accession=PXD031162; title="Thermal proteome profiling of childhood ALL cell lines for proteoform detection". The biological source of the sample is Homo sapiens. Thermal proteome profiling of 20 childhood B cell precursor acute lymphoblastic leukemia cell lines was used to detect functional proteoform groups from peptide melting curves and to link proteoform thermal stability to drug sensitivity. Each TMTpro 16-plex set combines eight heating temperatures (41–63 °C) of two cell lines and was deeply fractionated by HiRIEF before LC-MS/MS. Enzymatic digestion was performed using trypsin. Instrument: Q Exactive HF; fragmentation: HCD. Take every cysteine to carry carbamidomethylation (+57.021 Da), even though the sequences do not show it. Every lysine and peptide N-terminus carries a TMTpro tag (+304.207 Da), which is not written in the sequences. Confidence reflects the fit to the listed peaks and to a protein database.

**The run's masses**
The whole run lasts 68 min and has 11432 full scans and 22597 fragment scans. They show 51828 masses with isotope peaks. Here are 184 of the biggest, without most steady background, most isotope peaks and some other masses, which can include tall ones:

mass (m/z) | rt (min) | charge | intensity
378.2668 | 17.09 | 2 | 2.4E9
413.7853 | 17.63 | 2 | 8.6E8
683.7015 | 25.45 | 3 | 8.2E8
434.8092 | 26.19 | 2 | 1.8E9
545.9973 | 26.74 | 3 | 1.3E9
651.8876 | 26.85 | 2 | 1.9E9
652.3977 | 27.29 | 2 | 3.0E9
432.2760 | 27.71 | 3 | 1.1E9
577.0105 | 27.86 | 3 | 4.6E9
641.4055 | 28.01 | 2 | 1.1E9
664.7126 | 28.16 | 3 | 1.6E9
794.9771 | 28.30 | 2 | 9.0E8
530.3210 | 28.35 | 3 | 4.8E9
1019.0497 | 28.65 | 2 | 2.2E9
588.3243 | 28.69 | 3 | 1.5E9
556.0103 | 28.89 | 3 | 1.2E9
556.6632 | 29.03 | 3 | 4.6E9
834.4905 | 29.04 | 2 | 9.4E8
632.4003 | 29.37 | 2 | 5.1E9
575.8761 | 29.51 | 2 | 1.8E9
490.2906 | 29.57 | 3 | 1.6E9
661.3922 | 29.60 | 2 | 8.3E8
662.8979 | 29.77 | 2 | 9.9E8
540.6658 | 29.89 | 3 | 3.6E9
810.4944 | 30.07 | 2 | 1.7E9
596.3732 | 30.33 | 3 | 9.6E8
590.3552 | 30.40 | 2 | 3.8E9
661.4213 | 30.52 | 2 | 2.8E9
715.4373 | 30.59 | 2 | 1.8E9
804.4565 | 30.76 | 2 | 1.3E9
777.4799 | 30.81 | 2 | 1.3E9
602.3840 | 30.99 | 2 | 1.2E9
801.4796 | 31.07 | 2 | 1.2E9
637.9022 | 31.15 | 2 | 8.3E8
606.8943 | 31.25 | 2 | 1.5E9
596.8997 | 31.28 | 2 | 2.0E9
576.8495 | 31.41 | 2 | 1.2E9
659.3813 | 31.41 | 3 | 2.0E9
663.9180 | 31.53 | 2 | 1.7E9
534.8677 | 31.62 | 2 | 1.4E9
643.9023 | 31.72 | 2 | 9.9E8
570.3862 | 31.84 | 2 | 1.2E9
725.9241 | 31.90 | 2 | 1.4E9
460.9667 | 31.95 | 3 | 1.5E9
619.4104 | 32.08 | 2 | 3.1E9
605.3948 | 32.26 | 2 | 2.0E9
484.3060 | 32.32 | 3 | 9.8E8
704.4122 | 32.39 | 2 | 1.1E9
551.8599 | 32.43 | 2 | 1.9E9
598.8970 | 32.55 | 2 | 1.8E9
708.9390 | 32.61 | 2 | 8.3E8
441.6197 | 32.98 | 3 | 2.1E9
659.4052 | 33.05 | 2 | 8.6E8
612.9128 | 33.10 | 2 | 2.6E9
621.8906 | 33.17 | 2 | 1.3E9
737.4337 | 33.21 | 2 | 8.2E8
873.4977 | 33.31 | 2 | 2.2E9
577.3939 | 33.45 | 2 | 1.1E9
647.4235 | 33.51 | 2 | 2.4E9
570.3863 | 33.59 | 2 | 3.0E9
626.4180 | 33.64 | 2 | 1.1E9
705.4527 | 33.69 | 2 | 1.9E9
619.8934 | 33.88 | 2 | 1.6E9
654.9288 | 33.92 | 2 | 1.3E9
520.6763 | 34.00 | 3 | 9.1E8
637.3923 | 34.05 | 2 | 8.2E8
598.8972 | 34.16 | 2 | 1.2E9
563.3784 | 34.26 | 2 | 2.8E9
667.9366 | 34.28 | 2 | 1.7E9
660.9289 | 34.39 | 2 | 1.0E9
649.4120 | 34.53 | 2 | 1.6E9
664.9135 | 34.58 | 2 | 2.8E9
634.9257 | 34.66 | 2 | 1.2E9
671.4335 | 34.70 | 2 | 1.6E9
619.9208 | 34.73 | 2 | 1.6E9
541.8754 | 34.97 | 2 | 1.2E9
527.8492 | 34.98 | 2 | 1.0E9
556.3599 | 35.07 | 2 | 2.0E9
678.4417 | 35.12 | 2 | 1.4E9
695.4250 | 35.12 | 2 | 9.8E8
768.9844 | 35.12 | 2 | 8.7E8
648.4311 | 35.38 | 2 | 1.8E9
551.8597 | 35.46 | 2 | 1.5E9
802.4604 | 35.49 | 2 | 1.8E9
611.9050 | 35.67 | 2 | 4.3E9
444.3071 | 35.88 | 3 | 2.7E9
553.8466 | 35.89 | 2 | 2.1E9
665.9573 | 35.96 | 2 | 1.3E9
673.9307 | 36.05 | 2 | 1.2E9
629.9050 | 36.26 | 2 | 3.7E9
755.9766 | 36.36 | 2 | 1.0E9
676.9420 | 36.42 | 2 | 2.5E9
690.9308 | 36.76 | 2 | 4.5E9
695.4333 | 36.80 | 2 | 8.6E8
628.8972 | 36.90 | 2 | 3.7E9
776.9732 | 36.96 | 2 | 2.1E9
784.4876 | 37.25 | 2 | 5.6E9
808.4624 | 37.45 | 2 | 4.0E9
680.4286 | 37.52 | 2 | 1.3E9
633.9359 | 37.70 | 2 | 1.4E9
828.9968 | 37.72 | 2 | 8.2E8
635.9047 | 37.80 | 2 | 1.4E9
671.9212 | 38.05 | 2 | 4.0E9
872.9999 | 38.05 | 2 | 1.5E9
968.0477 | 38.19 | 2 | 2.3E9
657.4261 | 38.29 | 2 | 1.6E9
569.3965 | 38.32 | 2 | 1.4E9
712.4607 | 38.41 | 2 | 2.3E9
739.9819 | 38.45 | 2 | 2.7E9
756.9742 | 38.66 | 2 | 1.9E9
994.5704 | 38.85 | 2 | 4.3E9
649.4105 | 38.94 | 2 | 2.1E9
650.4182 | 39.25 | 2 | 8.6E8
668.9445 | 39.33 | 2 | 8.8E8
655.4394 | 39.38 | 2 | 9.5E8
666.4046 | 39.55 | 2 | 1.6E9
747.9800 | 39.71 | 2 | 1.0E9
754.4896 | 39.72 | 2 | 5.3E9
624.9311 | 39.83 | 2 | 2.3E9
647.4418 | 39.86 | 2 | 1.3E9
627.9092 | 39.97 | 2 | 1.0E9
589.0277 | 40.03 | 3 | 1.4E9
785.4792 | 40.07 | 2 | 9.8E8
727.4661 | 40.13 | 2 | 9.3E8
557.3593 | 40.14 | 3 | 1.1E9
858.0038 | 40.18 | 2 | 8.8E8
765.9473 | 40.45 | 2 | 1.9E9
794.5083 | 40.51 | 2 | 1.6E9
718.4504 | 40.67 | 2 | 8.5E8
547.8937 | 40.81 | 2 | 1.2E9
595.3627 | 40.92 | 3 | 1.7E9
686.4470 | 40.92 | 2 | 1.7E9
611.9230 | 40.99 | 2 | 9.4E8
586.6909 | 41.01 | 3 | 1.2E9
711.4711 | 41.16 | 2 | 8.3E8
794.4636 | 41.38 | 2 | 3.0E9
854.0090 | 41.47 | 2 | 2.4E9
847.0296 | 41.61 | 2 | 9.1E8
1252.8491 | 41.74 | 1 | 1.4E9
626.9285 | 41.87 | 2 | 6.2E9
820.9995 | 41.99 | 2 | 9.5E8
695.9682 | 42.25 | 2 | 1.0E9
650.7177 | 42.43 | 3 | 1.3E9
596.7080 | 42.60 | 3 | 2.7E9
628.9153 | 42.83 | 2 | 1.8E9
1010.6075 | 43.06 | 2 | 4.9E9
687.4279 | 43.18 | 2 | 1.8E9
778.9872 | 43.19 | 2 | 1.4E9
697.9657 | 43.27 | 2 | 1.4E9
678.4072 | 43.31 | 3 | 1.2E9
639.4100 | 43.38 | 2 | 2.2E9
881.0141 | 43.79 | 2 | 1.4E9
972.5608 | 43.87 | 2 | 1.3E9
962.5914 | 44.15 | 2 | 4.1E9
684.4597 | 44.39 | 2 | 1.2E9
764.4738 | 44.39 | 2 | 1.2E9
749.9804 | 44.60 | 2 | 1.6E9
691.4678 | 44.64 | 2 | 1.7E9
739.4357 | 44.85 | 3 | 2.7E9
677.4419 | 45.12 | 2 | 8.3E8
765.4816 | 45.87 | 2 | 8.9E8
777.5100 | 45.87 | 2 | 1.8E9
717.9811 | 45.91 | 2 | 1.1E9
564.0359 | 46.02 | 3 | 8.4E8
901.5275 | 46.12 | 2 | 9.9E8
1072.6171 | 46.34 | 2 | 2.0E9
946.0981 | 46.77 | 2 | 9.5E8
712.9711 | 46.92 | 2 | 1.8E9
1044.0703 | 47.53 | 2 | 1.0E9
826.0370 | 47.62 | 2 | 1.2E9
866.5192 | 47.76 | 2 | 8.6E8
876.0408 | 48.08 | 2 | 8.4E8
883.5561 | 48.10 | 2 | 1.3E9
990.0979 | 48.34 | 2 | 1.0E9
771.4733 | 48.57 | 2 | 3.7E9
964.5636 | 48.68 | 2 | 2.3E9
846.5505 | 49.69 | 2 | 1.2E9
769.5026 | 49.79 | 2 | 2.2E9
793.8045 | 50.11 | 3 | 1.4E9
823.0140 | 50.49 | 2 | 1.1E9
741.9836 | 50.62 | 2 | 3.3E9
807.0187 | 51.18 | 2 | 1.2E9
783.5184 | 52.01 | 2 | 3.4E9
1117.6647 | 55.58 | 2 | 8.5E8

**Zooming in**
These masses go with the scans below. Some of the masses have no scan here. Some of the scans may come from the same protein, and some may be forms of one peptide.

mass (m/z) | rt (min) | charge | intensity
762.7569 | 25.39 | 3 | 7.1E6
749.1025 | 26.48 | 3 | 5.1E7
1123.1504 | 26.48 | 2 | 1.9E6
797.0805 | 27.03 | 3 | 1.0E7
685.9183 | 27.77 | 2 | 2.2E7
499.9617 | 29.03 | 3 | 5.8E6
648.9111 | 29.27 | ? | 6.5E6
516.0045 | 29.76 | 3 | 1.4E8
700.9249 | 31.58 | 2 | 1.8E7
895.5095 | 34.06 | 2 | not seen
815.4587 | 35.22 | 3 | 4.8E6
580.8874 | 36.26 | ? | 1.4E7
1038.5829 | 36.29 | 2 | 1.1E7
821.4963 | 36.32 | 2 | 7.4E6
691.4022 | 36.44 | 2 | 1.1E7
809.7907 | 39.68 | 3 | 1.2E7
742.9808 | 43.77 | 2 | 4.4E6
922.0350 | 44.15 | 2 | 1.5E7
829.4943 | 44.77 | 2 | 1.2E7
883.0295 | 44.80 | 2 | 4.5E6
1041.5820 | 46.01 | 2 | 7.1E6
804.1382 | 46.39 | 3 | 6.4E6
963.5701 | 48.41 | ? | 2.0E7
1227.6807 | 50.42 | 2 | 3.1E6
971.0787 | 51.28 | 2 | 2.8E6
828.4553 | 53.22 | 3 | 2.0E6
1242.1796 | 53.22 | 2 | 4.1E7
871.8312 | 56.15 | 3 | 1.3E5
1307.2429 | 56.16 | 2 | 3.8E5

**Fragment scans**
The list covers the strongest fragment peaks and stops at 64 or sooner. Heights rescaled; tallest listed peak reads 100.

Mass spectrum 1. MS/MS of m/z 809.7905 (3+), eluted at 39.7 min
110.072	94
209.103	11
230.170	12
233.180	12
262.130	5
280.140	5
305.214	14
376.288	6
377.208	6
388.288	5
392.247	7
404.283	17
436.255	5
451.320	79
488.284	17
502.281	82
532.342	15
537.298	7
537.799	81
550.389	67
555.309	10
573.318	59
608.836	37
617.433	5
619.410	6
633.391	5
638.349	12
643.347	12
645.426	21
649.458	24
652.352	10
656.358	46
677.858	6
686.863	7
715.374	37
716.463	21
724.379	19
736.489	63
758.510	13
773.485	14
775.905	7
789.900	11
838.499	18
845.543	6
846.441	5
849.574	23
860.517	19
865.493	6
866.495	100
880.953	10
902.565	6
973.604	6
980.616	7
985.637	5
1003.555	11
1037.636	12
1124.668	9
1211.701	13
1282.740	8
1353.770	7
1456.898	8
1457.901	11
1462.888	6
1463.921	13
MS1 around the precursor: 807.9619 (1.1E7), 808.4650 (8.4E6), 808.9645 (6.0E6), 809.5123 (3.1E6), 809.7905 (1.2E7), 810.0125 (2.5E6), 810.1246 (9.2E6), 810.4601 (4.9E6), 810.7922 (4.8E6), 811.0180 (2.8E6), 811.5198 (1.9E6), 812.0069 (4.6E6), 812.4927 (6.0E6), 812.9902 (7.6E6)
Peak identities: [(451.32, "y1 +K"), (550.39, "y2 +V"), (649.46, "y3 +V"), (736.49, "y4 +S"), (849.57, "y5 +I"), (980.62, "y6 +M"), (1037.64, "y7 +G"), (1124.67, "y8 +S"), (1211.70, "y9 +S"), (1282.74, "y10 +A"), (1353.77, "y11 +A"), (392.25, "b1 +S"), (555.31, "b2 +Y"), (656.36, "b3 +T"), (866.50, "b5 +PL"), (1003.56, "b6 +H"), (502.28, "b6^2+"), (537.80, "b7^2+ +A"), (573.32, "b8^2+ +A"), (608.84, "b9^2+ +A"), (652.35, "b10^2+ +S"), (724.38, "b12^2+ +SG"), (789.90, "b13^2+ +M"), (846.44, "b14^2+ +I"), (537.30, "b2-H2O"), (638.35, "b3-H2O"), (643.35, "b10-H2O^2+"), (686.86, "b11-H2O^2+"), (715.37, "b12-H2O^2+"), (880.95, "b15-H2O^2+"), (838.50, "a5"), (209.10, "HA internal"), (280.14, "HAA internal"), (110.07, "H immonium"), (305.21, "tag ion")]
Best match: SYTPLHAAASSGMISVVK
Reliability: near certain, 99%
Protein: Serine/threonine-protein phosphatase 6 regulatory ankyrin repeat subunit A (ANKRD28, O15084)

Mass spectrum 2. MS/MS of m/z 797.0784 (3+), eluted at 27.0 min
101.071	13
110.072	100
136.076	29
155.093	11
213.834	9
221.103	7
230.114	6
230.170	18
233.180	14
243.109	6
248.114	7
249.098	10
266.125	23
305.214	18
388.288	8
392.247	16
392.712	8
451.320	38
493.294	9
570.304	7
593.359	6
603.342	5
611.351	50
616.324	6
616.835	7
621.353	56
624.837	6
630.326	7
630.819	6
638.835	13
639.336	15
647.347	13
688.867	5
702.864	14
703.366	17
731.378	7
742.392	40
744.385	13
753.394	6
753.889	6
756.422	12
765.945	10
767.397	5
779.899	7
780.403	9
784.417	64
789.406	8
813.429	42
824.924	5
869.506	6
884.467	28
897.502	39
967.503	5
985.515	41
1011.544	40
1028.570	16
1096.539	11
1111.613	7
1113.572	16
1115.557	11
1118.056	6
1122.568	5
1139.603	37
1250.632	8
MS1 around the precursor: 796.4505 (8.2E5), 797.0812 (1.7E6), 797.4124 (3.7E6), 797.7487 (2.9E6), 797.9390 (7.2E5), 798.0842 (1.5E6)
Peak identities: [(451.32, "y1 +K"), (611.35, "y2 +C"), (742.39, "y3 +M"), (813.43, "y4 +A"), (884.47, "y5 +A"), (985.52, "y6 +T"), (1113.57, "y7 +Q"), (1250.63, "y8 +H"), (392.25, "b1 +S"), (493.29, "b2 +T"), (621.35, "b3 +Q"), (784.42, "b4 +Y"), (897.50, "b5 +L"), (1011.54, "b6 +N"), (1139.60, "b7 +Q"), (638.84, "b8^2+ +H"), (702.86, "b9^2+ +Q"), (753.39, "b10^2+ +T"), (967.50, "y6-H2O"), (1096.54, "y7-NH3"), (603.34, "b3-H2O"), (767.40, "b4-NH3"), (1122.57, "b7-NH3"), (630.33, "b8-NH3^2+"), (744.39, "b10-H2O^2+"), (779.90, "b11-H2O^2+"), (593.36, "a3"), (756.42, "a4"), (869.51, "a5"), (1111.61, "a7"), (230.11, "TQ internal"), (243.11, "NQ internal"), (266.13, "QH internal"), (101.07, "Q immonium"), (110.07, "H immonium"), (136.08, "Y immonium"), (305.21, "tag ion"), (639.34, "b8^2+ M+1"), (703.37, "b9^2+ M+1"), (753.89, "b10^2+ M+1"), (780.40, "b11-H2O^2+ M+1")]
Best match: STQYLNQHQTAAMCK
Reliability: near certain, 99%
Protein: Poly(ADP-ribose) glycohydrolase (PARG, Q86W56)

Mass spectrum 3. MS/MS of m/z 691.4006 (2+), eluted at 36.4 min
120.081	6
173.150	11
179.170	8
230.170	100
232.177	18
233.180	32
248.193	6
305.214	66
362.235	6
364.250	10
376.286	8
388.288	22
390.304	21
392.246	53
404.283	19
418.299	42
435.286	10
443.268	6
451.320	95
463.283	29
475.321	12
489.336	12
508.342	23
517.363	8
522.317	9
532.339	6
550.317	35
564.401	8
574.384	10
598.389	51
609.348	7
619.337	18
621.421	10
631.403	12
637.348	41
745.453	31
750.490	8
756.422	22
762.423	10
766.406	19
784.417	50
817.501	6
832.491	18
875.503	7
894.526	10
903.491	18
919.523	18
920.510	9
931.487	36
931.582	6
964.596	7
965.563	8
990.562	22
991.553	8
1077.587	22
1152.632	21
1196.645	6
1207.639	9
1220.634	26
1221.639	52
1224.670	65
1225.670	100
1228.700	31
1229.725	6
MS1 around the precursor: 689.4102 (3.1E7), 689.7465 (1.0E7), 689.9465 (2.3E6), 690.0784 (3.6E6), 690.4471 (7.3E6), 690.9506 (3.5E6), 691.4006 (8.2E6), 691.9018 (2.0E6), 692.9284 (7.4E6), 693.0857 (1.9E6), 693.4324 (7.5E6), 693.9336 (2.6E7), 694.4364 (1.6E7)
Peak identities: [(451.32, "y1 +K"), (598.39, "y2 +F"), (745.45, "y3 +F"), (832.49, "y4 +S"), (919.52, "y5 +S"), (990.56, "y6 +A"), (392.25, "b1 +S"), (463.28, "b2 +A"), (550.32, "b3 +S"), (637.35, "b4 +S"), (784.42, "b5 +F"), (931.49, "b6 +F"), (619.34, "b4-H2O"), (766.41, "b5-H2O"), (364.25, "a1"), (435.29, "a2"), (522.32, "a3"), (756.42, "a5"), (903.49, "a6"), (120.08, "F immonium"), (305.21, "tag ion")]
Best match: SASSFFK
Reliability: near certain, 99%
Protein: 40S small subunit processome assembly factor 1 (FSAF1, Q8NDD1)

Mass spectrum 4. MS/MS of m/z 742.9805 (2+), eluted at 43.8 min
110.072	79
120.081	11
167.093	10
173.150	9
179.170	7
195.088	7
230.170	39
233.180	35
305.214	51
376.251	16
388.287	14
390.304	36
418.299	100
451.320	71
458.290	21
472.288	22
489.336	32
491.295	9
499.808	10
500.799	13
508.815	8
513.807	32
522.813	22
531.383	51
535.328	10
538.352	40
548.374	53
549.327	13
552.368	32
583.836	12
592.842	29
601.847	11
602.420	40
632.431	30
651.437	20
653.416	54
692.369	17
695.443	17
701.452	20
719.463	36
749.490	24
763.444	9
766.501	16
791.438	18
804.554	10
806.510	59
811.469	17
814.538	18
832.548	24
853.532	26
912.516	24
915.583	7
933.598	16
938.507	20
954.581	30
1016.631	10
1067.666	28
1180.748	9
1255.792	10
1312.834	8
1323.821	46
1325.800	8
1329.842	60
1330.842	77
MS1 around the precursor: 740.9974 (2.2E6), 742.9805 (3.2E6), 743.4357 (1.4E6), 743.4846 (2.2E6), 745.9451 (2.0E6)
Peak identities: [(451.32, "y1 +K"), (552.37, "y2 +T"), (653.42, "y3 +T"), (766.50, "y4 +I"), (853.53, "y5 +S"), (954.58, "y6 +T"), (1067.67, "y7 +L"), (418.30, "b1 +L"), (531.38, "b2 +L"), (632.43, "b3 +T"), (719.46, "b4 +S"), (832.55, "b5 +I"), (933.60, "b6 +T"), (701.45, "b4-H2O"), (814.54, "b5-H2O"), (915.58, "b6-H2O"), (1016.63, "b7-H2O"), (390.30, "a1"), (804.55, "a5"), (305.21, "tag ion")]
Best match: LLTSITTK
Reliability: near certain, 99%
Protein: Anillin (ANLN, Q9NQW6)

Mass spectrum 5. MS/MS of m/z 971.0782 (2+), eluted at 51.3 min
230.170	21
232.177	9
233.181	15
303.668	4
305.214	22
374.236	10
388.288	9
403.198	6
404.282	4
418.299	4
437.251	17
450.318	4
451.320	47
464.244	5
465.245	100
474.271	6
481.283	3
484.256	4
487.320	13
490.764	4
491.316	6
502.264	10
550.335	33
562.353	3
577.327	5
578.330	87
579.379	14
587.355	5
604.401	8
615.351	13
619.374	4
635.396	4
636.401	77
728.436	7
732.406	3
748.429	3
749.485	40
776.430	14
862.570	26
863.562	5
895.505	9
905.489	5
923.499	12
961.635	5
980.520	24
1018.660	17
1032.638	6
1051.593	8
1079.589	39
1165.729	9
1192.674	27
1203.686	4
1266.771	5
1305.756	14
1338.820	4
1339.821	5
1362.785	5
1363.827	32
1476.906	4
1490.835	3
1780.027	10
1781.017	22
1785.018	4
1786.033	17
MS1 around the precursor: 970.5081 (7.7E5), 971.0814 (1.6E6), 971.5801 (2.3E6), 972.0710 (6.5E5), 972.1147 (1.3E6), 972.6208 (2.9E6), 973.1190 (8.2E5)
Peak identities: [(451.32, "y1 +K"), (579.38, "y2 +Q"), (636.40, "y3 +G"), (749.49, "y4 +I"), (862.57, "y5 +I"), (961.64, "y6 +V"), (1018.66, "y7 +G"), (1165.73, "y8 +F"), (1266.77, "y9 +T"), (1363.83, "y10 +P"), (1476.91, "y11 +L"), (465.25, "b1 +C"), (578.33, "b2 +L"), (776.43, "b4 +PT"), (923.50, "b5 +F"), (980.52, "b6 +G"), (1079.59, "b7 +V"), (1192.67, "b8 +I"), (1305.76, "b9 +I"), (1362.79, "b10 +G"), (1490.84, "b11 +Q"), (562.35, "y2-NH3"), (619.37, "y3-NH3"), (905.49, "b5-H2O"), (437.25, "a1"), (550.34, "a2"), (895.51, "a5"), (1051.59, "a7"), (403.20, "PTFG internal"), (502.26, "PTFGV internal"), (615.35, "PTFGVI internal"), (305.21, "tag ion")]
Best match: CLPTFGVIIGQK
Reliability: near certain, 99%
Protein: Peroxisomal multifunctional enzyme type 2 (HSD17B4, P51659)

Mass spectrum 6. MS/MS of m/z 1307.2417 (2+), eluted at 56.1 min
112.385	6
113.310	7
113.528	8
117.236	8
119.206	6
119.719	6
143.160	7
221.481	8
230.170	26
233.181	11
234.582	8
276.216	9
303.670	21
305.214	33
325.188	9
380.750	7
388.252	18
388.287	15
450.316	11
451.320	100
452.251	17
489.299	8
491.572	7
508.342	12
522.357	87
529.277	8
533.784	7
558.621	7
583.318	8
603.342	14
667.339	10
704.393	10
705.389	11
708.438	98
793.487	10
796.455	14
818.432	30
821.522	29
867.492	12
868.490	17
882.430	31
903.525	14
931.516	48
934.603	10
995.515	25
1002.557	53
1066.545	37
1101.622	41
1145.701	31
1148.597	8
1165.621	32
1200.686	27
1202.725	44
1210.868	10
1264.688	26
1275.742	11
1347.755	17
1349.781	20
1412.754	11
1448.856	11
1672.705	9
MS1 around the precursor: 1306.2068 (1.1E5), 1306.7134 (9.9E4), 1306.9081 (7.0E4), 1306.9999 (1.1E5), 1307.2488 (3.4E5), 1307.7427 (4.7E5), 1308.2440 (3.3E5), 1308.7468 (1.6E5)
Peak identities: [(451.32, "y1 +K"), (522.36, "y2 +A"), (708.44, "y3 +W"), (821.52, "y4 +L"), (934.60, "y5 +L"), (1145.70, "y7 +PN"), (1202.73, "y8 +G"), (1349.78, "y9 +F"), (1448.86, "y10 +V"), (452.25, "b1 +M[Oxidation]"), (667.34, "b3 +TN"), (882.43, "b5 +TN"), (995.52, "b6 +L"), (1066.55, "b7 +A"), (1165.62, "b8 +V"), (1264.69, "b9 +V"), (489.30, "b2-CH4SO"), (603.34, "b3-CH4SO"), (704.39, "b4-CH4SO"), (818.43, "b5-CH4SO"), (931.52, "b6-CH4SO"), (1002.56, "b7-CH4SO"), (1101.62, "b8-CH4SO"), (1148.60, "b8-NH3"), (1200.69, "b9-CH4SO"), (1347.76, "b10-CH4SO"), (325.19, "PNL internal"), (305.21, "tag ion")]
Best match: M[Oxidation]TNTNLAVVFGPNLLWAK
Reliability: near certain, 99%
Protein: Rho GTPase-activating protein 1 (ARHGAP1, Q07960)

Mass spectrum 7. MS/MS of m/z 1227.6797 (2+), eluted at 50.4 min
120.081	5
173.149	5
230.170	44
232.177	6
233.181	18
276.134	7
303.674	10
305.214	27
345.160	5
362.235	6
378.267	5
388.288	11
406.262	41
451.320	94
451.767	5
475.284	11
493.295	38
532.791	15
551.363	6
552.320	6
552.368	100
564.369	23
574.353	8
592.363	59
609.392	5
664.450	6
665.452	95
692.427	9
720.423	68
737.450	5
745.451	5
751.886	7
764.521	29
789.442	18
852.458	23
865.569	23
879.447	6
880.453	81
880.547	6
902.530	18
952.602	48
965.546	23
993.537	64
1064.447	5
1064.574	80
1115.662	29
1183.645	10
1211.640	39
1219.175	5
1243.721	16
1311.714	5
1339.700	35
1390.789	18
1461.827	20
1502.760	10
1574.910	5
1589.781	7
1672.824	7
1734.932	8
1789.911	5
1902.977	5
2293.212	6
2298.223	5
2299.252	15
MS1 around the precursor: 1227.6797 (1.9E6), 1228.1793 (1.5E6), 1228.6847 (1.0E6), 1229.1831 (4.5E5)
Peak identities: [(451.32, "y1 +K"), (552.37, "y2 +T"), (665.45, "y3 +L"), (764.52, "y4 +V"), (865.57, "y5 +T"), (952.60, "y6 +S"), (1115.66, "y7 +Y"), (1243.72, "y8 +Q"), (1390.79, "y9 +F"), (1461.83, "y10 +A"), (1574.91, "y11 +I"), (1734.93, "y12 +C"), (406.26, "b1 +T"), (493.30, "b2 +S"), (592.36, "b3 +V"), (720.42, "b4 +Q"), (880.45, "b5 +C"), (993.54, "b6 +I"), (1064.57, "b7 +A"), (1211.64, "b8 +F"), (1339.70, "b9 +Q"), (1502.76, "b10 +Y"), (1789.91, "b13 +STV"), (475.28, "b2-H2O"), (574.35, "b3-H2O"), (1672.82, "b12-H2O"), (378.27, "a1"), (564.37, "a3"), (692.43, "a4"), (852.46, "a5"), (965.55, "a6"), (1183.65, "a8"), (1311.71, "a9"), (1219.18, "precursor-NH3^2+"), (276.13, "FQ internal"), (345.16, "CIA internal"), (120.08, "F immonium"), (305.21, "tag ion")]
Best match: TSVQCIAFQYSTVLTK
Reliability: near certain, 99%
Protein: Protein NEDD1 (NEDD1, Q8NHV4)

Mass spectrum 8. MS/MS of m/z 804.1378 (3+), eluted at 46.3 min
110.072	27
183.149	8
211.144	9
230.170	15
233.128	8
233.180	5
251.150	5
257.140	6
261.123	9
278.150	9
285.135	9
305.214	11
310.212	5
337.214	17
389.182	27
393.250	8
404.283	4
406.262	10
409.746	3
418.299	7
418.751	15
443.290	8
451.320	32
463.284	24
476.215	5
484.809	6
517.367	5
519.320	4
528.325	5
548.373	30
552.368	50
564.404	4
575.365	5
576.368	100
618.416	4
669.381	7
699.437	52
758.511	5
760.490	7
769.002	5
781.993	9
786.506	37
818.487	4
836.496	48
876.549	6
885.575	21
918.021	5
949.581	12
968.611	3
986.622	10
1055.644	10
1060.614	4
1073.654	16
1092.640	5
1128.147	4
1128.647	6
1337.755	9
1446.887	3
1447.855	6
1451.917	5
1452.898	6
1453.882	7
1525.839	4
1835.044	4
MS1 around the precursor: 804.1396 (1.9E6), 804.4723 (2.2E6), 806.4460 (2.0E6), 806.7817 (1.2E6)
Peak identities: [(451.32, "y1 +K"), (552.37, "y2 +T"), (699.44, "y3 +F"), (836.50, "y4 +H"), (418.75, "y4^2+"), (949.58, "y5 +I"), (1337.76, "y8 +PYQ"), (669.38, "y8^2+"), (1525.84, "y10 +TS"), (1835.04, "y13 +PIV"), (918.02, "y13^2+"), (406.26, "b1 +T"), (463.28, "b2 +G"), (576.37, "b3 +I"), (786.51, "b5 +PI"), (885.58, "b6 +V"), (986.62, "b7 +T"), (1073.65, "b8 +S"), (818.49, "y4-H2O"), (409.75, "y4-H2O^2+"), (1060.61, "y6-NH3"), (968.61, "b7-H2O"), (1055.64, "b8-H2O"), (548.37, "a3"), (758.51, "a5"), (183.15, "IP-CO internal"), (211.14, "IP internal"), (233.13, "PY-CO internal"), (251.15, "IH internal"), (257.14, "HF-CO internal"), (261.12, "PY internal"), (285.14, "HF internal"), (310.21, "PIV internal"), (389.18, "PYQ internal"), (476.22, "SPYQ internal"), (110.07, "H immonium"), (305.21, "tag ion")]
Best match: TGIPIVTSPYQIHFTK
Reliability: near certain, 99%
Protein: Complement C3 (C3, Q2UVX4, Bos taurus), a common contaminant

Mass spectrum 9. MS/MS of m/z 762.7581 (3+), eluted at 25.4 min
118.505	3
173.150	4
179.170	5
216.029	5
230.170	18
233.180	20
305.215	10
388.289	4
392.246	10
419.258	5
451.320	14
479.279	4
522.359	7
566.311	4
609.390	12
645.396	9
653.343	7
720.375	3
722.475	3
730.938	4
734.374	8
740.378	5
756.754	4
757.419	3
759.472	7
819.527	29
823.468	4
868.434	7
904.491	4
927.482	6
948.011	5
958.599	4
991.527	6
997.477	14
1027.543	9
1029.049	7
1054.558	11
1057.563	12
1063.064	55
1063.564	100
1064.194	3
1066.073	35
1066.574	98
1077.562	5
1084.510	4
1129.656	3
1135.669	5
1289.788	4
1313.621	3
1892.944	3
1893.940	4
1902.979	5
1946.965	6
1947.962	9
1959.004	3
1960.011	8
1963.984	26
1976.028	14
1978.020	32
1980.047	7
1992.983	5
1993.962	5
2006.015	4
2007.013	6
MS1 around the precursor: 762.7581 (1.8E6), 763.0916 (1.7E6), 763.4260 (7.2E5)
Peak identities: [(451.32, "y1 +K"), (522.36, "y2 +A"), (609.39, "y3 +S"), (722.48, "y4 +L"), (819.53, "y5 +P"), (1289.79, "y9"), (645.40, "y9^2+"), (904.49, "y14^2+"), (948.01, "y15^2+ +S"), (392.25, "b1 +S"), (479.28, "b2 +S"), (566.31, "b3 +S"), (653.34, "b4 +S"), (740.38, "b5 +S"), (868.43, "b6 +Q"), (997.48, "b7 +E"), (1084.51, "b8 +S"), (734.37, "b11^2+ +LNR"), (958.60, "y6-NH3"), (756.75, "precursor-H2O^3+"), (305.22, "tag ion")]
Best match: SSSSSQESLNRPLSAK
Reliability: near certain, 99%
Protein: CLIP-associating protein 1 (CLASP1, Q7Z460)

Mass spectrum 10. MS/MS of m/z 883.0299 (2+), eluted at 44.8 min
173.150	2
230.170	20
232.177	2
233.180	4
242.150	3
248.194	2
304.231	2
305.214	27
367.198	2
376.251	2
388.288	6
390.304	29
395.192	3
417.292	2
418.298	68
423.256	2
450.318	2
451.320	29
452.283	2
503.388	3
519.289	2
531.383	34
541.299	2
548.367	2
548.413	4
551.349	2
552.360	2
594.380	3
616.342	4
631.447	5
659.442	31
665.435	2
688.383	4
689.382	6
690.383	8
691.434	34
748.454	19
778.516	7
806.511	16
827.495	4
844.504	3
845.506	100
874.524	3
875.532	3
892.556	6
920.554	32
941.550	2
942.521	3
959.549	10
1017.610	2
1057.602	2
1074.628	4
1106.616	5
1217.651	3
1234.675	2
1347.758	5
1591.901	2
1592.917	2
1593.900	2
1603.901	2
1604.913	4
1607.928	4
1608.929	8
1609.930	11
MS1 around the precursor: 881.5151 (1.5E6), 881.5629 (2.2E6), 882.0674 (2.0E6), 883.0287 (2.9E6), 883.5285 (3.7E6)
Peak identities: [(451.32, "y1 +K"), (594.38, "y2 +E[Methyl]"), (691.43, "y3 +P"), (748.45, "y4 +G"), (845.51, "y5 +P"), (423.26, "y5^2+"), (959.55, "y6 +N"), (1106.62, "y7 +F"), (1234.68, "y8 +Q"), (1347.76, "y9 +I"), (418.30, "b1 +I"), (531.38, "b2 +I"), (659.44, "b3 +Q"), (806.51, "b4 +F"), (920.55, "b5 +N"), (1017.61, "b6 +P"), (1074.63, "b7 +G"), (827.50, "y5-H2O"), (942.52, "y6-NH3"), (1217.65, "y8-NH3"), (1057.60, "b7-NH3"), (390.30, "a1"), (503.39, "a2"), (631.45, "a3"), (778.52, "a4"), (892.56, "a5"), (874.52, "precursor-NH3^2+"), (242.15, "IQ internal"), (395.19, "PGPE[Methyl] internal"), (305.21, "tag ion")]
Best match: IIQFNPGPE[Methyl]K
Reliability: very likely, 90%
Protein: Glucosamine-6-phosphate deaminase 1 (GNPDA1, P46926)

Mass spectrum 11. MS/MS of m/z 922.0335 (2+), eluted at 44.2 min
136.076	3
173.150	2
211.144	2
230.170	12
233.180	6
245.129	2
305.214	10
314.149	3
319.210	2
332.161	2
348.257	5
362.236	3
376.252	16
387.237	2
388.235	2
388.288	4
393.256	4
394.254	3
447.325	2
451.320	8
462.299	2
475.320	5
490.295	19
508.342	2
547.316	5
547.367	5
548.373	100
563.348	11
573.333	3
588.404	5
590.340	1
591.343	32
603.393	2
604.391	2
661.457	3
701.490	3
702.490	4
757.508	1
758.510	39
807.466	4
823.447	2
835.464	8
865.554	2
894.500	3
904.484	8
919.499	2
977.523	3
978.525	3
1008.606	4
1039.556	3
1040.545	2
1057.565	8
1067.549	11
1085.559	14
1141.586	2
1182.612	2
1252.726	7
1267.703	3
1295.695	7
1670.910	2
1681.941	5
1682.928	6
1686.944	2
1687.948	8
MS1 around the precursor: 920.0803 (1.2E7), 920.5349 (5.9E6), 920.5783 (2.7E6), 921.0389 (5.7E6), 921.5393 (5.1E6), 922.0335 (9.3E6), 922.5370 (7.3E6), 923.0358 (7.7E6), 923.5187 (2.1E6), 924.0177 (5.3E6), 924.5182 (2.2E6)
Peak identities: [(451.32, "y1 +K"), (548.37, "y2 +P"), (661.46, "y3 +L"), (758.51, "y4 +P"), (1008.61, "y6 +SY"), (1252.73, "y8 +PF"), (376.25, "b1 +A"), (490.30, "b2 +N"), (591.34, "b3 +T"), (835.46, "b5 +PF"), (1085.56, "b7 +SY"), (1182.61, "b8 +P"), (1295.70, "b9 +L"), (573.33, "b3-H2O"), (904.48, "b6-H2O"), (1067.55, "b7-H2O"), (348.26, "a1"), (462.30, "a2"), (563.35, "a3"), (807.47, "a5"), (1057.57, "a7"), (1267.70, "a9"), (211.14, "PL internal"), (245.13, "PF internal"), (314.15, "PFS-H2O internal"), (332.16, "PFS internal"), (136.08, "Y immonium"), (305.21, "tag ion")]
Best match: ANTPFSYPLPK
Reliability: near certain, 99%
Protein: IST1 homolog (IST1, P53990)

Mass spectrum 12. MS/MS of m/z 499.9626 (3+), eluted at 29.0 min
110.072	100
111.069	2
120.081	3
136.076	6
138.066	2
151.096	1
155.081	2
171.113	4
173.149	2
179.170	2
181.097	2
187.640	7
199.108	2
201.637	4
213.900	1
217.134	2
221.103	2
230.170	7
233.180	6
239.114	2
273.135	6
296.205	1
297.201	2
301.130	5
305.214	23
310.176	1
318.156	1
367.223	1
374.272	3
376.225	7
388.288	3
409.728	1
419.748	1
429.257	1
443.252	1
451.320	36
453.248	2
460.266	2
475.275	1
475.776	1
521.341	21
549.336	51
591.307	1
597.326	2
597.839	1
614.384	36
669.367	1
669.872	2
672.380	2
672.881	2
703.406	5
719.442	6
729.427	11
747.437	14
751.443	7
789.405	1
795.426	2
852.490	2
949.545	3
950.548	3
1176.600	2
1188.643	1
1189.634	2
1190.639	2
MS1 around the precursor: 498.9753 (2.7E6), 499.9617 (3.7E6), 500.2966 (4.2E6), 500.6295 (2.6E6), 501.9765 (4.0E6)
Peak identities: [(451.32, "y1 +K"), (614.38, "y2 +Y"), (751.44, "y3 +H"), (376.23, "y3^2+"), (852.49, "y4 +T"), (949.55, "y5 +P"), (475.28, "y5^2+"), (549.34, "b2 +PF"), (747.44, "b4 +PT"), (729.43, "b4-H2O"), (374.27, "a1"), (521.34, "a2"), (719.44, "a4"), (171.11, "PT-CO internal"), (181.10, "PT-H2O internal"), (199.11, "PT internal"), (221.10, "TH-H2O internal"), (239.11, "TH internal"), (273.14, "HY-CO internal"), (301.13, "HY internal"), (110.07, "H immonium"), (120.08, "F immonium"), (136.08, "Y immonium"), (305.21, "tag ion"), (475.78, "y5^2+ M+1"), (950.55, "y5 M+1")]
Best match: PFPTHYK
Reliability: near certain, 98%
Protein: Poly(ADP-ribose) glycohydrolase (PARG, Q86W56)

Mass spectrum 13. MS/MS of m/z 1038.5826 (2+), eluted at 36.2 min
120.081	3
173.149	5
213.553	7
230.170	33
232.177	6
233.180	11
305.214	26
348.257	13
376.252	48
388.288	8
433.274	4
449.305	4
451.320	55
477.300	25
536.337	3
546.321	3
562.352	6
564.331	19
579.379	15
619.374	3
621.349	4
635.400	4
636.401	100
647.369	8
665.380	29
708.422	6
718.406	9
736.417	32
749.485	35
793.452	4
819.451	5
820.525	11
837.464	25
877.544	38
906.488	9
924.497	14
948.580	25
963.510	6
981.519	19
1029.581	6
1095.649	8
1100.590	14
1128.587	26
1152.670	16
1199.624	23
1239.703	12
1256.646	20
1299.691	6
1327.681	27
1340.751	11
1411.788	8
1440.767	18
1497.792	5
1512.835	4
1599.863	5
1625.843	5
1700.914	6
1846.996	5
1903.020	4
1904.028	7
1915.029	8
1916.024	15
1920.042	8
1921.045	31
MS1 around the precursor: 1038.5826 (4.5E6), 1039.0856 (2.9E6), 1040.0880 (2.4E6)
Peak identities: [(451.32, "y1 +K"), (579.38, "y2 +Q"), (636.40, "y3 +G"), (749.49, "y4 +I"), (820.53, "y5 +A"), (877.54, "y6 +G"), (948.58, "y7 +A"), (1095.65, "y8 +F"), (1152.67, "y9 +G"), (1239.70, "y10 +S"), (1340.75, "y11 +T"), (1411.79, "y12 +A"), (1512.84, "y13 +T"), (1599.86, "y14 +S"), (1700.91, "y15 +T"), (376.25, "b1 +A"), (477.30, "b2 +T"), (564.33, "b3 +S"), (665.38, "b4 +T"), (736.42, "b5 +A"), (837.46, "b6 +T"), (924.50, "b7 +S"), (981.52, "b8 +G"), (1128.59, "b9 +F"), (1199.62, "b10 +A"), (1256.65, "b11 +G"), (1327.68, "b12 +A"), (1440.77, "b13 +I"), (1497.79, "b14 +G"), (1625.84, "b15 +Q"), (562.35, "y2-NH3"), (619.37, "y3-NH3"), (546.32, "b3-H2O"), (647.37, "b4-H2O"), (718.41, "b5-H2O"), (819.45, "b6-H2O"), (906.49, "b7-H2O"), (963.51, "b8-H2O"), (348.26, "a1"), (449.31, "a2"), (536.34, "a3"), (708.42, "a5"), (1100.59, "a9"), (1299.69, "a12"), (1029.58, "precursor-H2O^2+"), (120.08, "F immonium"), (305.21, "tag ion")]
Best match: ATSTATSGFAGAIGQK
Reliability: near certain, 99%
Protein: Peroxisomal multifunctional enzyme type 2 (HSD17B4, P51659)

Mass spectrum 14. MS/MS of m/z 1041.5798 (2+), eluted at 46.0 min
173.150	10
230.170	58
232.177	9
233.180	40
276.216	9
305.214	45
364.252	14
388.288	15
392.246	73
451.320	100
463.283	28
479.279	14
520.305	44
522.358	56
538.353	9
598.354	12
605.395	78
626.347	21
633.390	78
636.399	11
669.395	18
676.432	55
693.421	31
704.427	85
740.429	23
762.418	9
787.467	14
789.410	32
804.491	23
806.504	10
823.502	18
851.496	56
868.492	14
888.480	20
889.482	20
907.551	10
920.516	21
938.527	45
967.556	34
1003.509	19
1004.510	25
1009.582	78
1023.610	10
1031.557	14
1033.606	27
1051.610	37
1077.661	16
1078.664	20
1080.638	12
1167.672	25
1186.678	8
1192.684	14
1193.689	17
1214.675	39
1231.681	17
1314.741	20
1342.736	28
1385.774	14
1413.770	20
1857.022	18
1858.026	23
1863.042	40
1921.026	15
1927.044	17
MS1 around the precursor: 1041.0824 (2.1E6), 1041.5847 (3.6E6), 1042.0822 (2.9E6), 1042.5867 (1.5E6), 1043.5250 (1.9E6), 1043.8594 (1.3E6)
Peak identities: [(451.32, "y1 +K"), (522.36, "y2 +A"), (669.40, "y3 +M[Oxidation]"), (740.43, "y4 +A"), (868.49, "y5 +Q"), (1031.56, "y6 +Y"), (392.25, "b1 +S"), (463.28, "b2 +A"), (520.31, "b3 +G"), (633.39, "b4 +L"), (704.43, "b5 +A"), (851.50, "b6 +F"), (938.53, "b7 +S"), (1051.61, "b8 +L"), (1214.68, "b9 +Y"), (1342.74, "b10 +Q"), (1413.77, "b11 +A"), (804.49, "y5-CH4SO"), (967.56, "y6-CH4SO"), (1080.64, "y7-CH4SO"), (1167.67, "y8-CH4SO"), (920.52, "b7-H2O"), (1033.61, "b8-H2O"), (364.25, "a1"), (605.40, "a4"), (676.43, "a5"), (823.50, "a6"), (1023.61, "a8"), (1186.68, "a9"), (1314.74, "a10"), (1385.77, "a11"), (1009.58, "precursor-CH4SO^2+"), (305.21, "tag ion")]
Best match: SAGLAFSLYQAM[Oxidation]AK
Reliability: near certain, 99%
Protein: Serpin H1 (SERPINH1, P50454)

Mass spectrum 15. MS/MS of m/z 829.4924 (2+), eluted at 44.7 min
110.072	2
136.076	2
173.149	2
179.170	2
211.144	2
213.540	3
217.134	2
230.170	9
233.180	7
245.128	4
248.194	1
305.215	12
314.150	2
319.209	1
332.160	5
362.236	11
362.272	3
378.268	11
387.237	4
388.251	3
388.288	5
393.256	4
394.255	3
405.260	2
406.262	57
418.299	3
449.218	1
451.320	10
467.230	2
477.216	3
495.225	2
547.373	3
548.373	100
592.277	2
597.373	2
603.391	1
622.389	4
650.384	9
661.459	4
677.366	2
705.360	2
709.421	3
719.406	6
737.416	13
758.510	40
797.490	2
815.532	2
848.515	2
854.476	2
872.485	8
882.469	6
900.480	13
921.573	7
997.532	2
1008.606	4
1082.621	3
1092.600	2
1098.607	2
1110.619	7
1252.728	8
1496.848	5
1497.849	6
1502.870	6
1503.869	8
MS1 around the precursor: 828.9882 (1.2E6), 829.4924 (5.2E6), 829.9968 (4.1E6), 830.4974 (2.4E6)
Relative to scan 11, the neutral mass is about 185.08 Da lighter. Recurring here: scan 11's y1, y2, y3, y4, y6 and y8. Moved by the same mass: that scan's b3 to 406.26 (b1 here), b5 to 650.38 (b3 here), b7 to 900.48 (b5 here), b8 to 997.53 (b6 here), b9 to 1110.62 (b7 here).
Peak identities: [(451.32, "y1 +K"), (548.37, "y2 +P"), (661.46, "y3 +L"), (758.51, "y4 +P"), (921.57, "y5 +Y"), (1008.61, "y6 +S"), (1252.73, "y8 +PF"), (406.26, "b1 +T"), (650.38, "b3 +PF"), (737.42, "b4 +S"), (900.48, "b5 +Y"), (997.53, "b6 +P"), (1110.62, "b7 +L"), (719.41, "b4-H2O"), (882.47, "b5-H2O"), (1092.60, "b7-H2O"), (378.27, "a1"), (622.39, "a3"), (709.42, "a4"), (872.49, "a5"), (1082.62, "a7"), (211.14, "PL internal"), (217.13, "PF-CO internal"), (245.13, "PF internal"), (314.15, "PFS-H2O internal"), (332.16, "PFS internal"), (495.23, "PFSY internal"), (592.28, "PFSYP internal"), (705.36, "PFSYPL internal"), (136.08, "Y immonium"), (305.22, "tag ion")]
Best match: TPFSYPLPK
Reliability: near certain, 99%
Protein: IST1 homolog (IST1, P53990)

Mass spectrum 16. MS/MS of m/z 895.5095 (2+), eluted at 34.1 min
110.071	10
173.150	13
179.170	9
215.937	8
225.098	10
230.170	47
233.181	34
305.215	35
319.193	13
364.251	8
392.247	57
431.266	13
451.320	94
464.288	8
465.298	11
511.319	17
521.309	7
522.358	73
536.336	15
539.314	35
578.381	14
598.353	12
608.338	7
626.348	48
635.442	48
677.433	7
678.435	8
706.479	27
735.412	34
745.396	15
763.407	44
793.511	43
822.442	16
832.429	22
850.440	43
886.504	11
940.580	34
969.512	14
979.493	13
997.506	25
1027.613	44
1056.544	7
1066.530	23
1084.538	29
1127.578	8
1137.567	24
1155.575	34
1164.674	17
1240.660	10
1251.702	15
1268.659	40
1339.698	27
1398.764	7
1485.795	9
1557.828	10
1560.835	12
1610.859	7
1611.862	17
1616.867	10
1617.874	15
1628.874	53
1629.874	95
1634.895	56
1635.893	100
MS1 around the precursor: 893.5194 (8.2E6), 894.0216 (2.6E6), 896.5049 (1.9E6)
Peak identities: [(451.32, "y1 +K"), (522.36, "y2 +A"), (635.44, "y3 +L"), (706.48, "y4 +A"), (793.51, "y5 +S"), (940.58, "y6 +F"), (1027.61, "y7 +S"), (1164.67, "y8 +H"), (1251.70, "y9 +S"), (1398.76, "y10 +F"), (392.25, "b1 +S"), (539.31, "b2 +F"), (626.35, "b3 +S"), (763.41, "b4 +H"), (850.44, "b5 +S"), (997.51, "b6 +F"), (1084.54, "b7 +S"), (1155.58, "b8 +A"), (1268.66, "b9 +L"), (1339.70, "b10 +A"), (521.31, "b2-H2O"), (608.34, "b3-H2O"), (745.40, "b4-H2O"), (832.43, "b5-H2O"), (979.49, "b6-H2O"), (1066.53, "b7-H2O"), (1137.57, "b8-H2O"), (364.25, "a1"), (511.32, "a2"), (598.35, "a3"), (735.41, "a4"), (822.44, "a5"), (969.51, "a6"), (1056.54, "a7"), (1127.58, "a8"), (1240.66, "a9"), (886.50, "precursor-H2O^2+"), (225.10, "SH internal"), (110.07, "H immonium"), (305.22, "tag ion")]
Best match: SFSHSFSALAK
Reliability: near certain, 99%
Protein: Nuclear cap-binding protein subunit 1 (NCBP1, Q09161)

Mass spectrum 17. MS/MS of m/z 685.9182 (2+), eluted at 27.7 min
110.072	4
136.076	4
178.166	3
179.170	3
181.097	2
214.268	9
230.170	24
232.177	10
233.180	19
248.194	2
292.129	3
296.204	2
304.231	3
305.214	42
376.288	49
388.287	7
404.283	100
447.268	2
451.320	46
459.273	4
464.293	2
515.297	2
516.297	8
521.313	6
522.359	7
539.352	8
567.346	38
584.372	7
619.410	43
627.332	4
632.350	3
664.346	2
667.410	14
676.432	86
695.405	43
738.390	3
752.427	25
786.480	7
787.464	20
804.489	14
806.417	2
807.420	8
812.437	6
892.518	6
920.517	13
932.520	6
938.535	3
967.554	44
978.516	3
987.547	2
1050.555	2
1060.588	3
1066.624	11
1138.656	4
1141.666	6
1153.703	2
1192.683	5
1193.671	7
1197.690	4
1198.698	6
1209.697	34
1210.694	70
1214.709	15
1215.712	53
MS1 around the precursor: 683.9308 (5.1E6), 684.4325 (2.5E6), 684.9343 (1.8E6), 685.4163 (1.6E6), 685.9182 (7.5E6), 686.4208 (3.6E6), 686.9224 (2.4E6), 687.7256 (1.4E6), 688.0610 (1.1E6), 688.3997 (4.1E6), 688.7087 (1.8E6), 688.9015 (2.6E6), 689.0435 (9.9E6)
Peak identities: [(451.32, "y1 +K"), (522.36, "y2 +A"), (619.41, "y3 +P"), (676.43, "y4 +G"), (804.49, "y5 +Q"), (967.55, "y6 +Y"), (404.28, "b1 +V"), (567.35, "b2 +Y"), (695.41, "b3 +Q"), (752.43, "b4 +G"), (920.52, "b6 +PA"), (787.46, "y5-NH3"), (376.29, "a1"), (539.35, "a2"), (667.41, "a3"), (892.52, "a6"), (292.13, "YQ internal"), (136.08, "Y immonium"), (305.21, "tag ion")]
Best match: VYQGPAK
Reliability: near certain, 99%
Protein: Peroxisomal multifunctional enzyme type 2 (HSD17B4, P51659)

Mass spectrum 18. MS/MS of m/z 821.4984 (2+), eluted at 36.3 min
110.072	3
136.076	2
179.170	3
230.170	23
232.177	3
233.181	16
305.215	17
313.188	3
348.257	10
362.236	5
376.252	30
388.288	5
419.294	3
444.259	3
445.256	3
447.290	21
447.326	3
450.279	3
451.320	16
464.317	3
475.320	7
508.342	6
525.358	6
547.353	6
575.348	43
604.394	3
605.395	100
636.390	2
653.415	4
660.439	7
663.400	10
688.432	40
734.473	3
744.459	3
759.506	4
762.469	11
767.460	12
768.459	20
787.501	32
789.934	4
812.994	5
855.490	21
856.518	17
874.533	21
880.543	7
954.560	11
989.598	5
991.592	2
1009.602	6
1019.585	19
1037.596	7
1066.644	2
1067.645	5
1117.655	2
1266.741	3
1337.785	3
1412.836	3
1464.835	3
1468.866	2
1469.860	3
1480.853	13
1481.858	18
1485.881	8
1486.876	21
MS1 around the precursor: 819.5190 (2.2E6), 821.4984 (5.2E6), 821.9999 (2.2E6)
Peak identities: [(451.32, "y1 +K"), (508.34, "y2 +G"), (605.40, "y3 +P"), (768.46, "y4 +Y"), (855.49, "y5 +S"), (954.56, "y6 +V"), (1067.65, "y7 +L"), (1266.74, "y9 +AQ"), (376.25, "b1 +A"), (447.29, "b2 +A"), (575.35, "b3 +Q"), (688.43, "b4 +L"), (787.50, "b5 +V"), (874.53, "b6 +S"), (1037.60, "b7 +Y"), (856.52, "b6-H2O"), (1019.59, "b7-H2O"), (348.26, "a1"), (419.29, "a2"), (547.35, "a3"), (660.44, "a4"), (759.51, "a5"), (1009.60, "a7"), (313.19, "AQL internal"), (136.08, "Y immonium"), (305.22, "tag ion")]
Best match: AAQLVSYPGK
Reliability: near certain, 99%
Protein: Nuclear cap-binding protein subunit 1 (NCBP1, Q09161)

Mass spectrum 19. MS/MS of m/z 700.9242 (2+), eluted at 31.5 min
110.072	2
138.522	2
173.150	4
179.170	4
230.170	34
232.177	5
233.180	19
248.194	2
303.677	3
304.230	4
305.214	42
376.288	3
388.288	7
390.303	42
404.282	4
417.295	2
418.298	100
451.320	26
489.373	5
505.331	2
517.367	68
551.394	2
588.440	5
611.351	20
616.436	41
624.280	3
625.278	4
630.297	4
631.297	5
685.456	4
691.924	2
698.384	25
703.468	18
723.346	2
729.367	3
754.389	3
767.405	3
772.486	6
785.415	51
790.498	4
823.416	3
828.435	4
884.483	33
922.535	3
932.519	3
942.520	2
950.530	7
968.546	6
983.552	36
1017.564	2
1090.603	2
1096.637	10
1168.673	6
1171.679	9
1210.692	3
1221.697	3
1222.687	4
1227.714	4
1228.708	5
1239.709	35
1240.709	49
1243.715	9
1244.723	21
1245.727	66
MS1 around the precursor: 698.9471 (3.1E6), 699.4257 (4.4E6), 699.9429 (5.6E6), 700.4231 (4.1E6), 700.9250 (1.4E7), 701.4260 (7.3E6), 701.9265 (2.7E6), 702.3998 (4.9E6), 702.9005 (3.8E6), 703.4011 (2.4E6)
Peak identities: [(451.32, "y1 +K"), (611.35, "y2 +C"), (698.38, "y3 +S"), (785.42, "y4 +S"), (884.48, "y5 +V"), (983.55, "y6 +V"), (418.30, "b1 +I"), (517.37, "b2 +V"), (616.44, "b3 +V"), (703.47, "b4 +S"), (790.50, "b5 +S"), (950.53, "b6 +C"), (767.41, "y4-H2O"), (685.46, "b4-H2O"), (772.49, "b5-H2O"), (932.52, "b6-H2O"), (390.30, "a1"), (489.37, "a2"), (588.44, "a3"), (922.54, "a6"), (691.92, "precursor-H2O^2+"), (305.21, "tag ion")]
Best match: IVVSSCK
Reliability: near certain, 99%
Protein: Protein NEDD1 (NEDD1, Q8NHV4)

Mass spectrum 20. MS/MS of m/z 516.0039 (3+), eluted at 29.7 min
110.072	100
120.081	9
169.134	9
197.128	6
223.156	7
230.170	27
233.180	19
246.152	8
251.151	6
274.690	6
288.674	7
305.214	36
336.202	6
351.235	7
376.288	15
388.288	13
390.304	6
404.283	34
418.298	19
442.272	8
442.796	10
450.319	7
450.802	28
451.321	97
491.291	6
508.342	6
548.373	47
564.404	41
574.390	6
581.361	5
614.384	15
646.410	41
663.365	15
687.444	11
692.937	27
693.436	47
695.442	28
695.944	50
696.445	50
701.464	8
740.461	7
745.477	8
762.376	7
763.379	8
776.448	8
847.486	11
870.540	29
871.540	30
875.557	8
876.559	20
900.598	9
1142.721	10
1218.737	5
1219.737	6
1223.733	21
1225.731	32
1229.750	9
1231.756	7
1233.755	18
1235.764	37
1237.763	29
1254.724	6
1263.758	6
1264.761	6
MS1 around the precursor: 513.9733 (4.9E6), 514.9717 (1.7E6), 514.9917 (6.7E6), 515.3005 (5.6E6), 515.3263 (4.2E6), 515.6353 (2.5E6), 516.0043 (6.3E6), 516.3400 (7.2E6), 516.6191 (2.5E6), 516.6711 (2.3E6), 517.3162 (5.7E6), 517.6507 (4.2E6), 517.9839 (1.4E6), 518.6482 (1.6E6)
Peak identities: [(451.32, "y1 +K"), (548.37, "y2 +P"), (274.69, "y2^2+"), (900.60, "y5 +PVR"), (450.80, "y5^2+"), (1142.72, "y7 +LE"), (404.28, "b1 +V"), (646.41, "b3 +LE"), (687.44, "y3-NH3"), (376.29, "a1"), (305.21, "tag ion")]
Best match: VLEPVRPK
Reliability: very likely, 90%
Protein: 2-aminoethanethiol dioxygenase (ADO, Q96SZ5)

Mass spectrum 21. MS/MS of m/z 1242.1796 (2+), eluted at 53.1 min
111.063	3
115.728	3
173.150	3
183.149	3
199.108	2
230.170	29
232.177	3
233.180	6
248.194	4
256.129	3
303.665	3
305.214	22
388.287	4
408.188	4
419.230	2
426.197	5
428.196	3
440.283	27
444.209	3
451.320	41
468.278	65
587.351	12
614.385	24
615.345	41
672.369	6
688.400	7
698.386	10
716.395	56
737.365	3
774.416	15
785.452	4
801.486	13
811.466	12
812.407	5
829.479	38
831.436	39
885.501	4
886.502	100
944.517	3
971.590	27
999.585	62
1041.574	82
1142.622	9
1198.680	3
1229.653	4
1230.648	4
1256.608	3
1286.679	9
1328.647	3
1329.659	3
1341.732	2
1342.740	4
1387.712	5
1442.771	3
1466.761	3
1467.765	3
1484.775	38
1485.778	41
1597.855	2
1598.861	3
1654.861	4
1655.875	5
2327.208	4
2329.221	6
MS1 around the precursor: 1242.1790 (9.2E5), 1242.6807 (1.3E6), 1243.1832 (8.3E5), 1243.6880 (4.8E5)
Peak identities: [(451.32, "y1 +K"), (614.39, "y2 +Y"), (774.42, "y3 +C"), (831.44, "y4 +G"), (944.52, "y5 +L"), (1041.57, "y6 +P"), (1142.62, "y7 +T"), (1229.65, "y8 +S"), (1286.68, "y9 +G"), (1387.71, "y10 +T"), (1484.78, "y11 +P"), (1597.86, "y12 +L"), (468.28, "b1 +Y"), (615.35, "b2 +F"), (716.40, "b3 +T"), (829.48, "b4 +L"), (886.50, "b5 +G"), (999.59, "b6 +L"), (1341.73, "b10"), (1466.76, "y11-H2O"), (698.39, "b3-H2O"), (811.47, "b4-H2O"), (440.28, "a1"), (587.35, "a2"), (688.40, "a3"), (801.49, "a4"), (971.59, "a6"), (199.11, "PT internal"), (256.13, "PTG internal"), (419.23, "FTLG internal"), (428.20, "PLGC internal"), (444.21, "PTGST internal"), (305.21, "tag ion"), (1230.65, "y8 M+1"), (1342.74, "b10 M+1"), (1467.77, "y11-H2O M+1"), (1485.78, "y11 M+1"), (1598.86, "y12 M+1")]
Best match: YFTLGLPTGSTPLGCYK
Reliability: near certain, 99%
Protein: Glucosamine-6-phosphate deaminase 1 (GNPDA1, P46926) (or a close relative)

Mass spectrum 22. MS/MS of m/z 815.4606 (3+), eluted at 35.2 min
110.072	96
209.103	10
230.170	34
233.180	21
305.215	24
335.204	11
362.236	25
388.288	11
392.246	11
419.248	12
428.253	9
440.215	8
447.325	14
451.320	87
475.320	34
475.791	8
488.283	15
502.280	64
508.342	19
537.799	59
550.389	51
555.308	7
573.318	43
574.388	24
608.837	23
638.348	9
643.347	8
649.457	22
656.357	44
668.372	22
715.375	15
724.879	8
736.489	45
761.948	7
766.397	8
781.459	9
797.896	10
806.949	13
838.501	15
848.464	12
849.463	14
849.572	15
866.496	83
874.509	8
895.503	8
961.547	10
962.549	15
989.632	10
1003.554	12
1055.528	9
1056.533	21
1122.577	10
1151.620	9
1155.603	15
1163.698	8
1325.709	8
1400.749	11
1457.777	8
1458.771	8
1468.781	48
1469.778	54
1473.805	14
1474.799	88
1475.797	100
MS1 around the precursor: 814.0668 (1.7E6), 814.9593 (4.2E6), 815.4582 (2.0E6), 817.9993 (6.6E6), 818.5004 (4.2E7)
Peak identities: [(451.32, "y1 +K"), (550.39, "y2 +V"), (649.46, "y3 +V"), (736.49, "y4 +S"), (849.57, "y5 +I"), (392.25, "b1 +S"), (555.31, "b2 +Y"), (656.36, "b3 +T"), (866.50, "b5 +PL"), (1003.55, "b6 +H"), (502.28, "b6^2+"), (537.80, "b7^2+ +A"), (573.32, "b8^2+ +A"), (608.84, "b9^2+ +A"), (797.90, "b13^2+"), (989.63, "y7-CH4SO"), (1163.70, "y9-CH4SO"), (638.35, "b3-H2O"), (643.35, "b10-H2O^2+"), (715.38, "b12-H2O^2+"), (838.50, "a5"), (209.10, "HA internal"), (110.07, "H immonium"), (305.22, "tag ion")]
Best match: SYTPLHAAASSGM[Oxidation]ISVVK as its M+1 isotope
Reliability: near certain, 99%
Protein: Serine/threonine-protein phosphatase 6 regulatory ankyrin repeat subunit A (ANKRD28, O15084)

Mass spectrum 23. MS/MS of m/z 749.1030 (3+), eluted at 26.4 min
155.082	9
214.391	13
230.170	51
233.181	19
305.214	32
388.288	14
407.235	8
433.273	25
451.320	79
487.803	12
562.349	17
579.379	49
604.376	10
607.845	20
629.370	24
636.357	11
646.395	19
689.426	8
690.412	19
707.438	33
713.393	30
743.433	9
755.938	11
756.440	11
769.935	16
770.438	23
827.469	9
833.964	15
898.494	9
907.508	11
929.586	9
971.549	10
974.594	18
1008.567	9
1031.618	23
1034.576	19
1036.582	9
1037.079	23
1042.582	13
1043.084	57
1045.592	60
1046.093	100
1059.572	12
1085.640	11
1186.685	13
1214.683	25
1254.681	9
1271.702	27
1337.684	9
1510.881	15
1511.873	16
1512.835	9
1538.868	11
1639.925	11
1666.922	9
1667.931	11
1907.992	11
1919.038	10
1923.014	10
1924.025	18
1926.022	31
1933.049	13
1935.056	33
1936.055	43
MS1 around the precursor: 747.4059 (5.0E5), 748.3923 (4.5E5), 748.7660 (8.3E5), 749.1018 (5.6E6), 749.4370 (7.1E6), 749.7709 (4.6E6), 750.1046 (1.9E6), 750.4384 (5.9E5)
Peak identities: [(451.32, "y1 +K"), (579.38, "y2 +Q"), (707.44, "y3 +Q"), (974.59, "y6 +PGL"), (487.80, "y6^2+"), (1031.62, "y7 +G"), (433.27, "b1 +Q"), (646.40, "b3 +GR"), (1085.64, "b7"), (1214.68, "b8 +E"), (607.85, "b8^2+"), (1271.70, "b9 +G"), (636.36, "b9^2+"), (713.39, "b11^2+ +PG"), (1538.87, "b12 +L"), (769.94, "b12^2+"), (1666.92, "b13 +Q"), (833.96, "b13^2+"), (562.35, "y2-NH3"), (689.43, "y3-H2O"), (690.41, "y3-NH3"), (629.37, "b3-NH3"), (827.47, "b5-NH3"), (1254.68, "b9-NH3"), (1186.69, "a8"), (743.43, "precursor-NH3^3+"), (305.21, "tag ion"), (770.44, "b12^2+ M+1"), (1667.93, "b13 M+1")]
Best match: QGRPTLQEGPGLQQK
Reliability: near certain, 99%
Protein: TBC1 domain family member 22A (TBC1D22A, Q8WUA7)

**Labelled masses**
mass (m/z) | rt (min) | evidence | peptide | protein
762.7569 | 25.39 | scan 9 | SSSSSQESLNRPLSAK | CLASP1
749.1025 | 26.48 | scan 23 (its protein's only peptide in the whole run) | QGRPTLQEGPGLQQK | TBC1D22A (rests on one peptide)
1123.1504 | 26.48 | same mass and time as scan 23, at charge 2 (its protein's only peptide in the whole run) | QGRPTLQEGPGLQQK | TBC1D22A (rests on one peptide)
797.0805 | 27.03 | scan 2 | STQYLNQHQTAAMCK | PARG
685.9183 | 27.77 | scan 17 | VYQGPAK | HSD17B4
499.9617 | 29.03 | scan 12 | PFPTHYK | PARG
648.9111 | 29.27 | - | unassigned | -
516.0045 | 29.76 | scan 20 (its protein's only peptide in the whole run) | VLEPVRPK | ADO (rests on one peptide)
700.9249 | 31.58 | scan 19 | IVVSSCK | NEDD1
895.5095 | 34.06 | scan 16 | SFSHSFSALAK | NCBP1
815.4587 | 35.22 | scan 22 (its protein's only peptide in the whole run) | SYTPLHAAASSGM[Oxidation]ISVVK as its M+1 isotope | ANKRD28 (rests on one peptide)
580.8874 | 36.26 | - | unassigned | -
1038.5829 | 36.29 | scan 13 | ATSTATSGFAGAIGQK | HSD17B4
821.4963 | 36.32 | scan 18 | AAQLVSYPGK | NCBP1
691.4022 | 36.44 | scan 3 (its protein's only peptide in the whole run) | SASSFFK | FSAF1 (rests on one peptide)
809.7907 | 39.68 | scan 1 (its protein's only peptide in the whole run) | SYTPLHAAASSGMISVVK | ANKRD28 (rests on one peptide)
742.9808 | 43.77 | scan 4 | LLTSITTK | ANLN
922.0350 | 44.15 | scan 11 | ANTPFSYPLPK | IST1
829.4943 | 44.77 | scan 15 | TPFSYPLPK | IST1
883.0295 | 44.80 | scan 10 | IIQFNPGPE[Methyl]K | GNPDA1
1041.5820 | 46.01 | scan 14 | SAGLAFSLYQAM[Oxidation]AK | SERPINH1
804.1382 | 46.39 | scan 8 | TGIPIVTSPYQIHFTK | C3 of Bos taurus, a contaminant
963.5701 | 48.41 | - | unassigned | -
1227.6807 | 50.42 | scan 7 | TSVQCIAFQYSTVLTK | NEDD1
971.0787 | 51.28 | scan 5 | CLPTFGVIIGQK | HSD17B4
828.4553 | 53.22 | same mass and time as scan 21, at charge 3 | YFTLGLPTGSTPLGCYK | GNPDA1 (or a close relative)
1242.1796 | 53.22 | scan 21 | YFTLGLPTGSTPLGCYK | GNPDA1 (or a close relative)
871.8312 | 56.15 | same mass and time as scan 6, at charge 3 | M[Oxidation]TNTNLAVVFGPNLLWAK | ARHGAP1
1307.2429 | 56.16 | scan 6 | M[Oxidation]TNTNLAVVFGPNLLWAK | ARHGAP1

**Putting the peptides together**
- Scans 2 and 12: 2 peptides of Poly(ADP-ribose) glycohydrolase (PARG, Q86W56). These scans cover residues 142-156 and 497-503 of its 976 residues.
- Scans 5, 13 and 17: 3 peptides of Peroxisomal multifunctional enzyme type 2 (HSD17B4, P51659). These scans cover residues 316-331, 373-384 and 675-681 of its 736 residues.
- Scans 7 and 19: 2 peptides of Protein NEDD1 (NEDD1, Q8NHV4). These scans cover residues 59-65 and 292-307 of its 660 residues.
- Scans 10 and 21: 2 peptides of Glucosamine-6-phosphate deaminase 1 (GNPDA1, P46926). These scans cover residues 24-50 of its 289 residues. 1 of the peptides could also come from a close relative.
- Scans 11 and 15: 2 peptides of IST1 homolog (IST1, P53990). These scans cover residues 239-249 of its 364 residues.
- Scans 16 and 18: 2 peptides of Nuclear cap-binding protein subunit 1 (NCBP1, Q09161). These scans cover residues 333-342 and 558-568 of its 790 residues.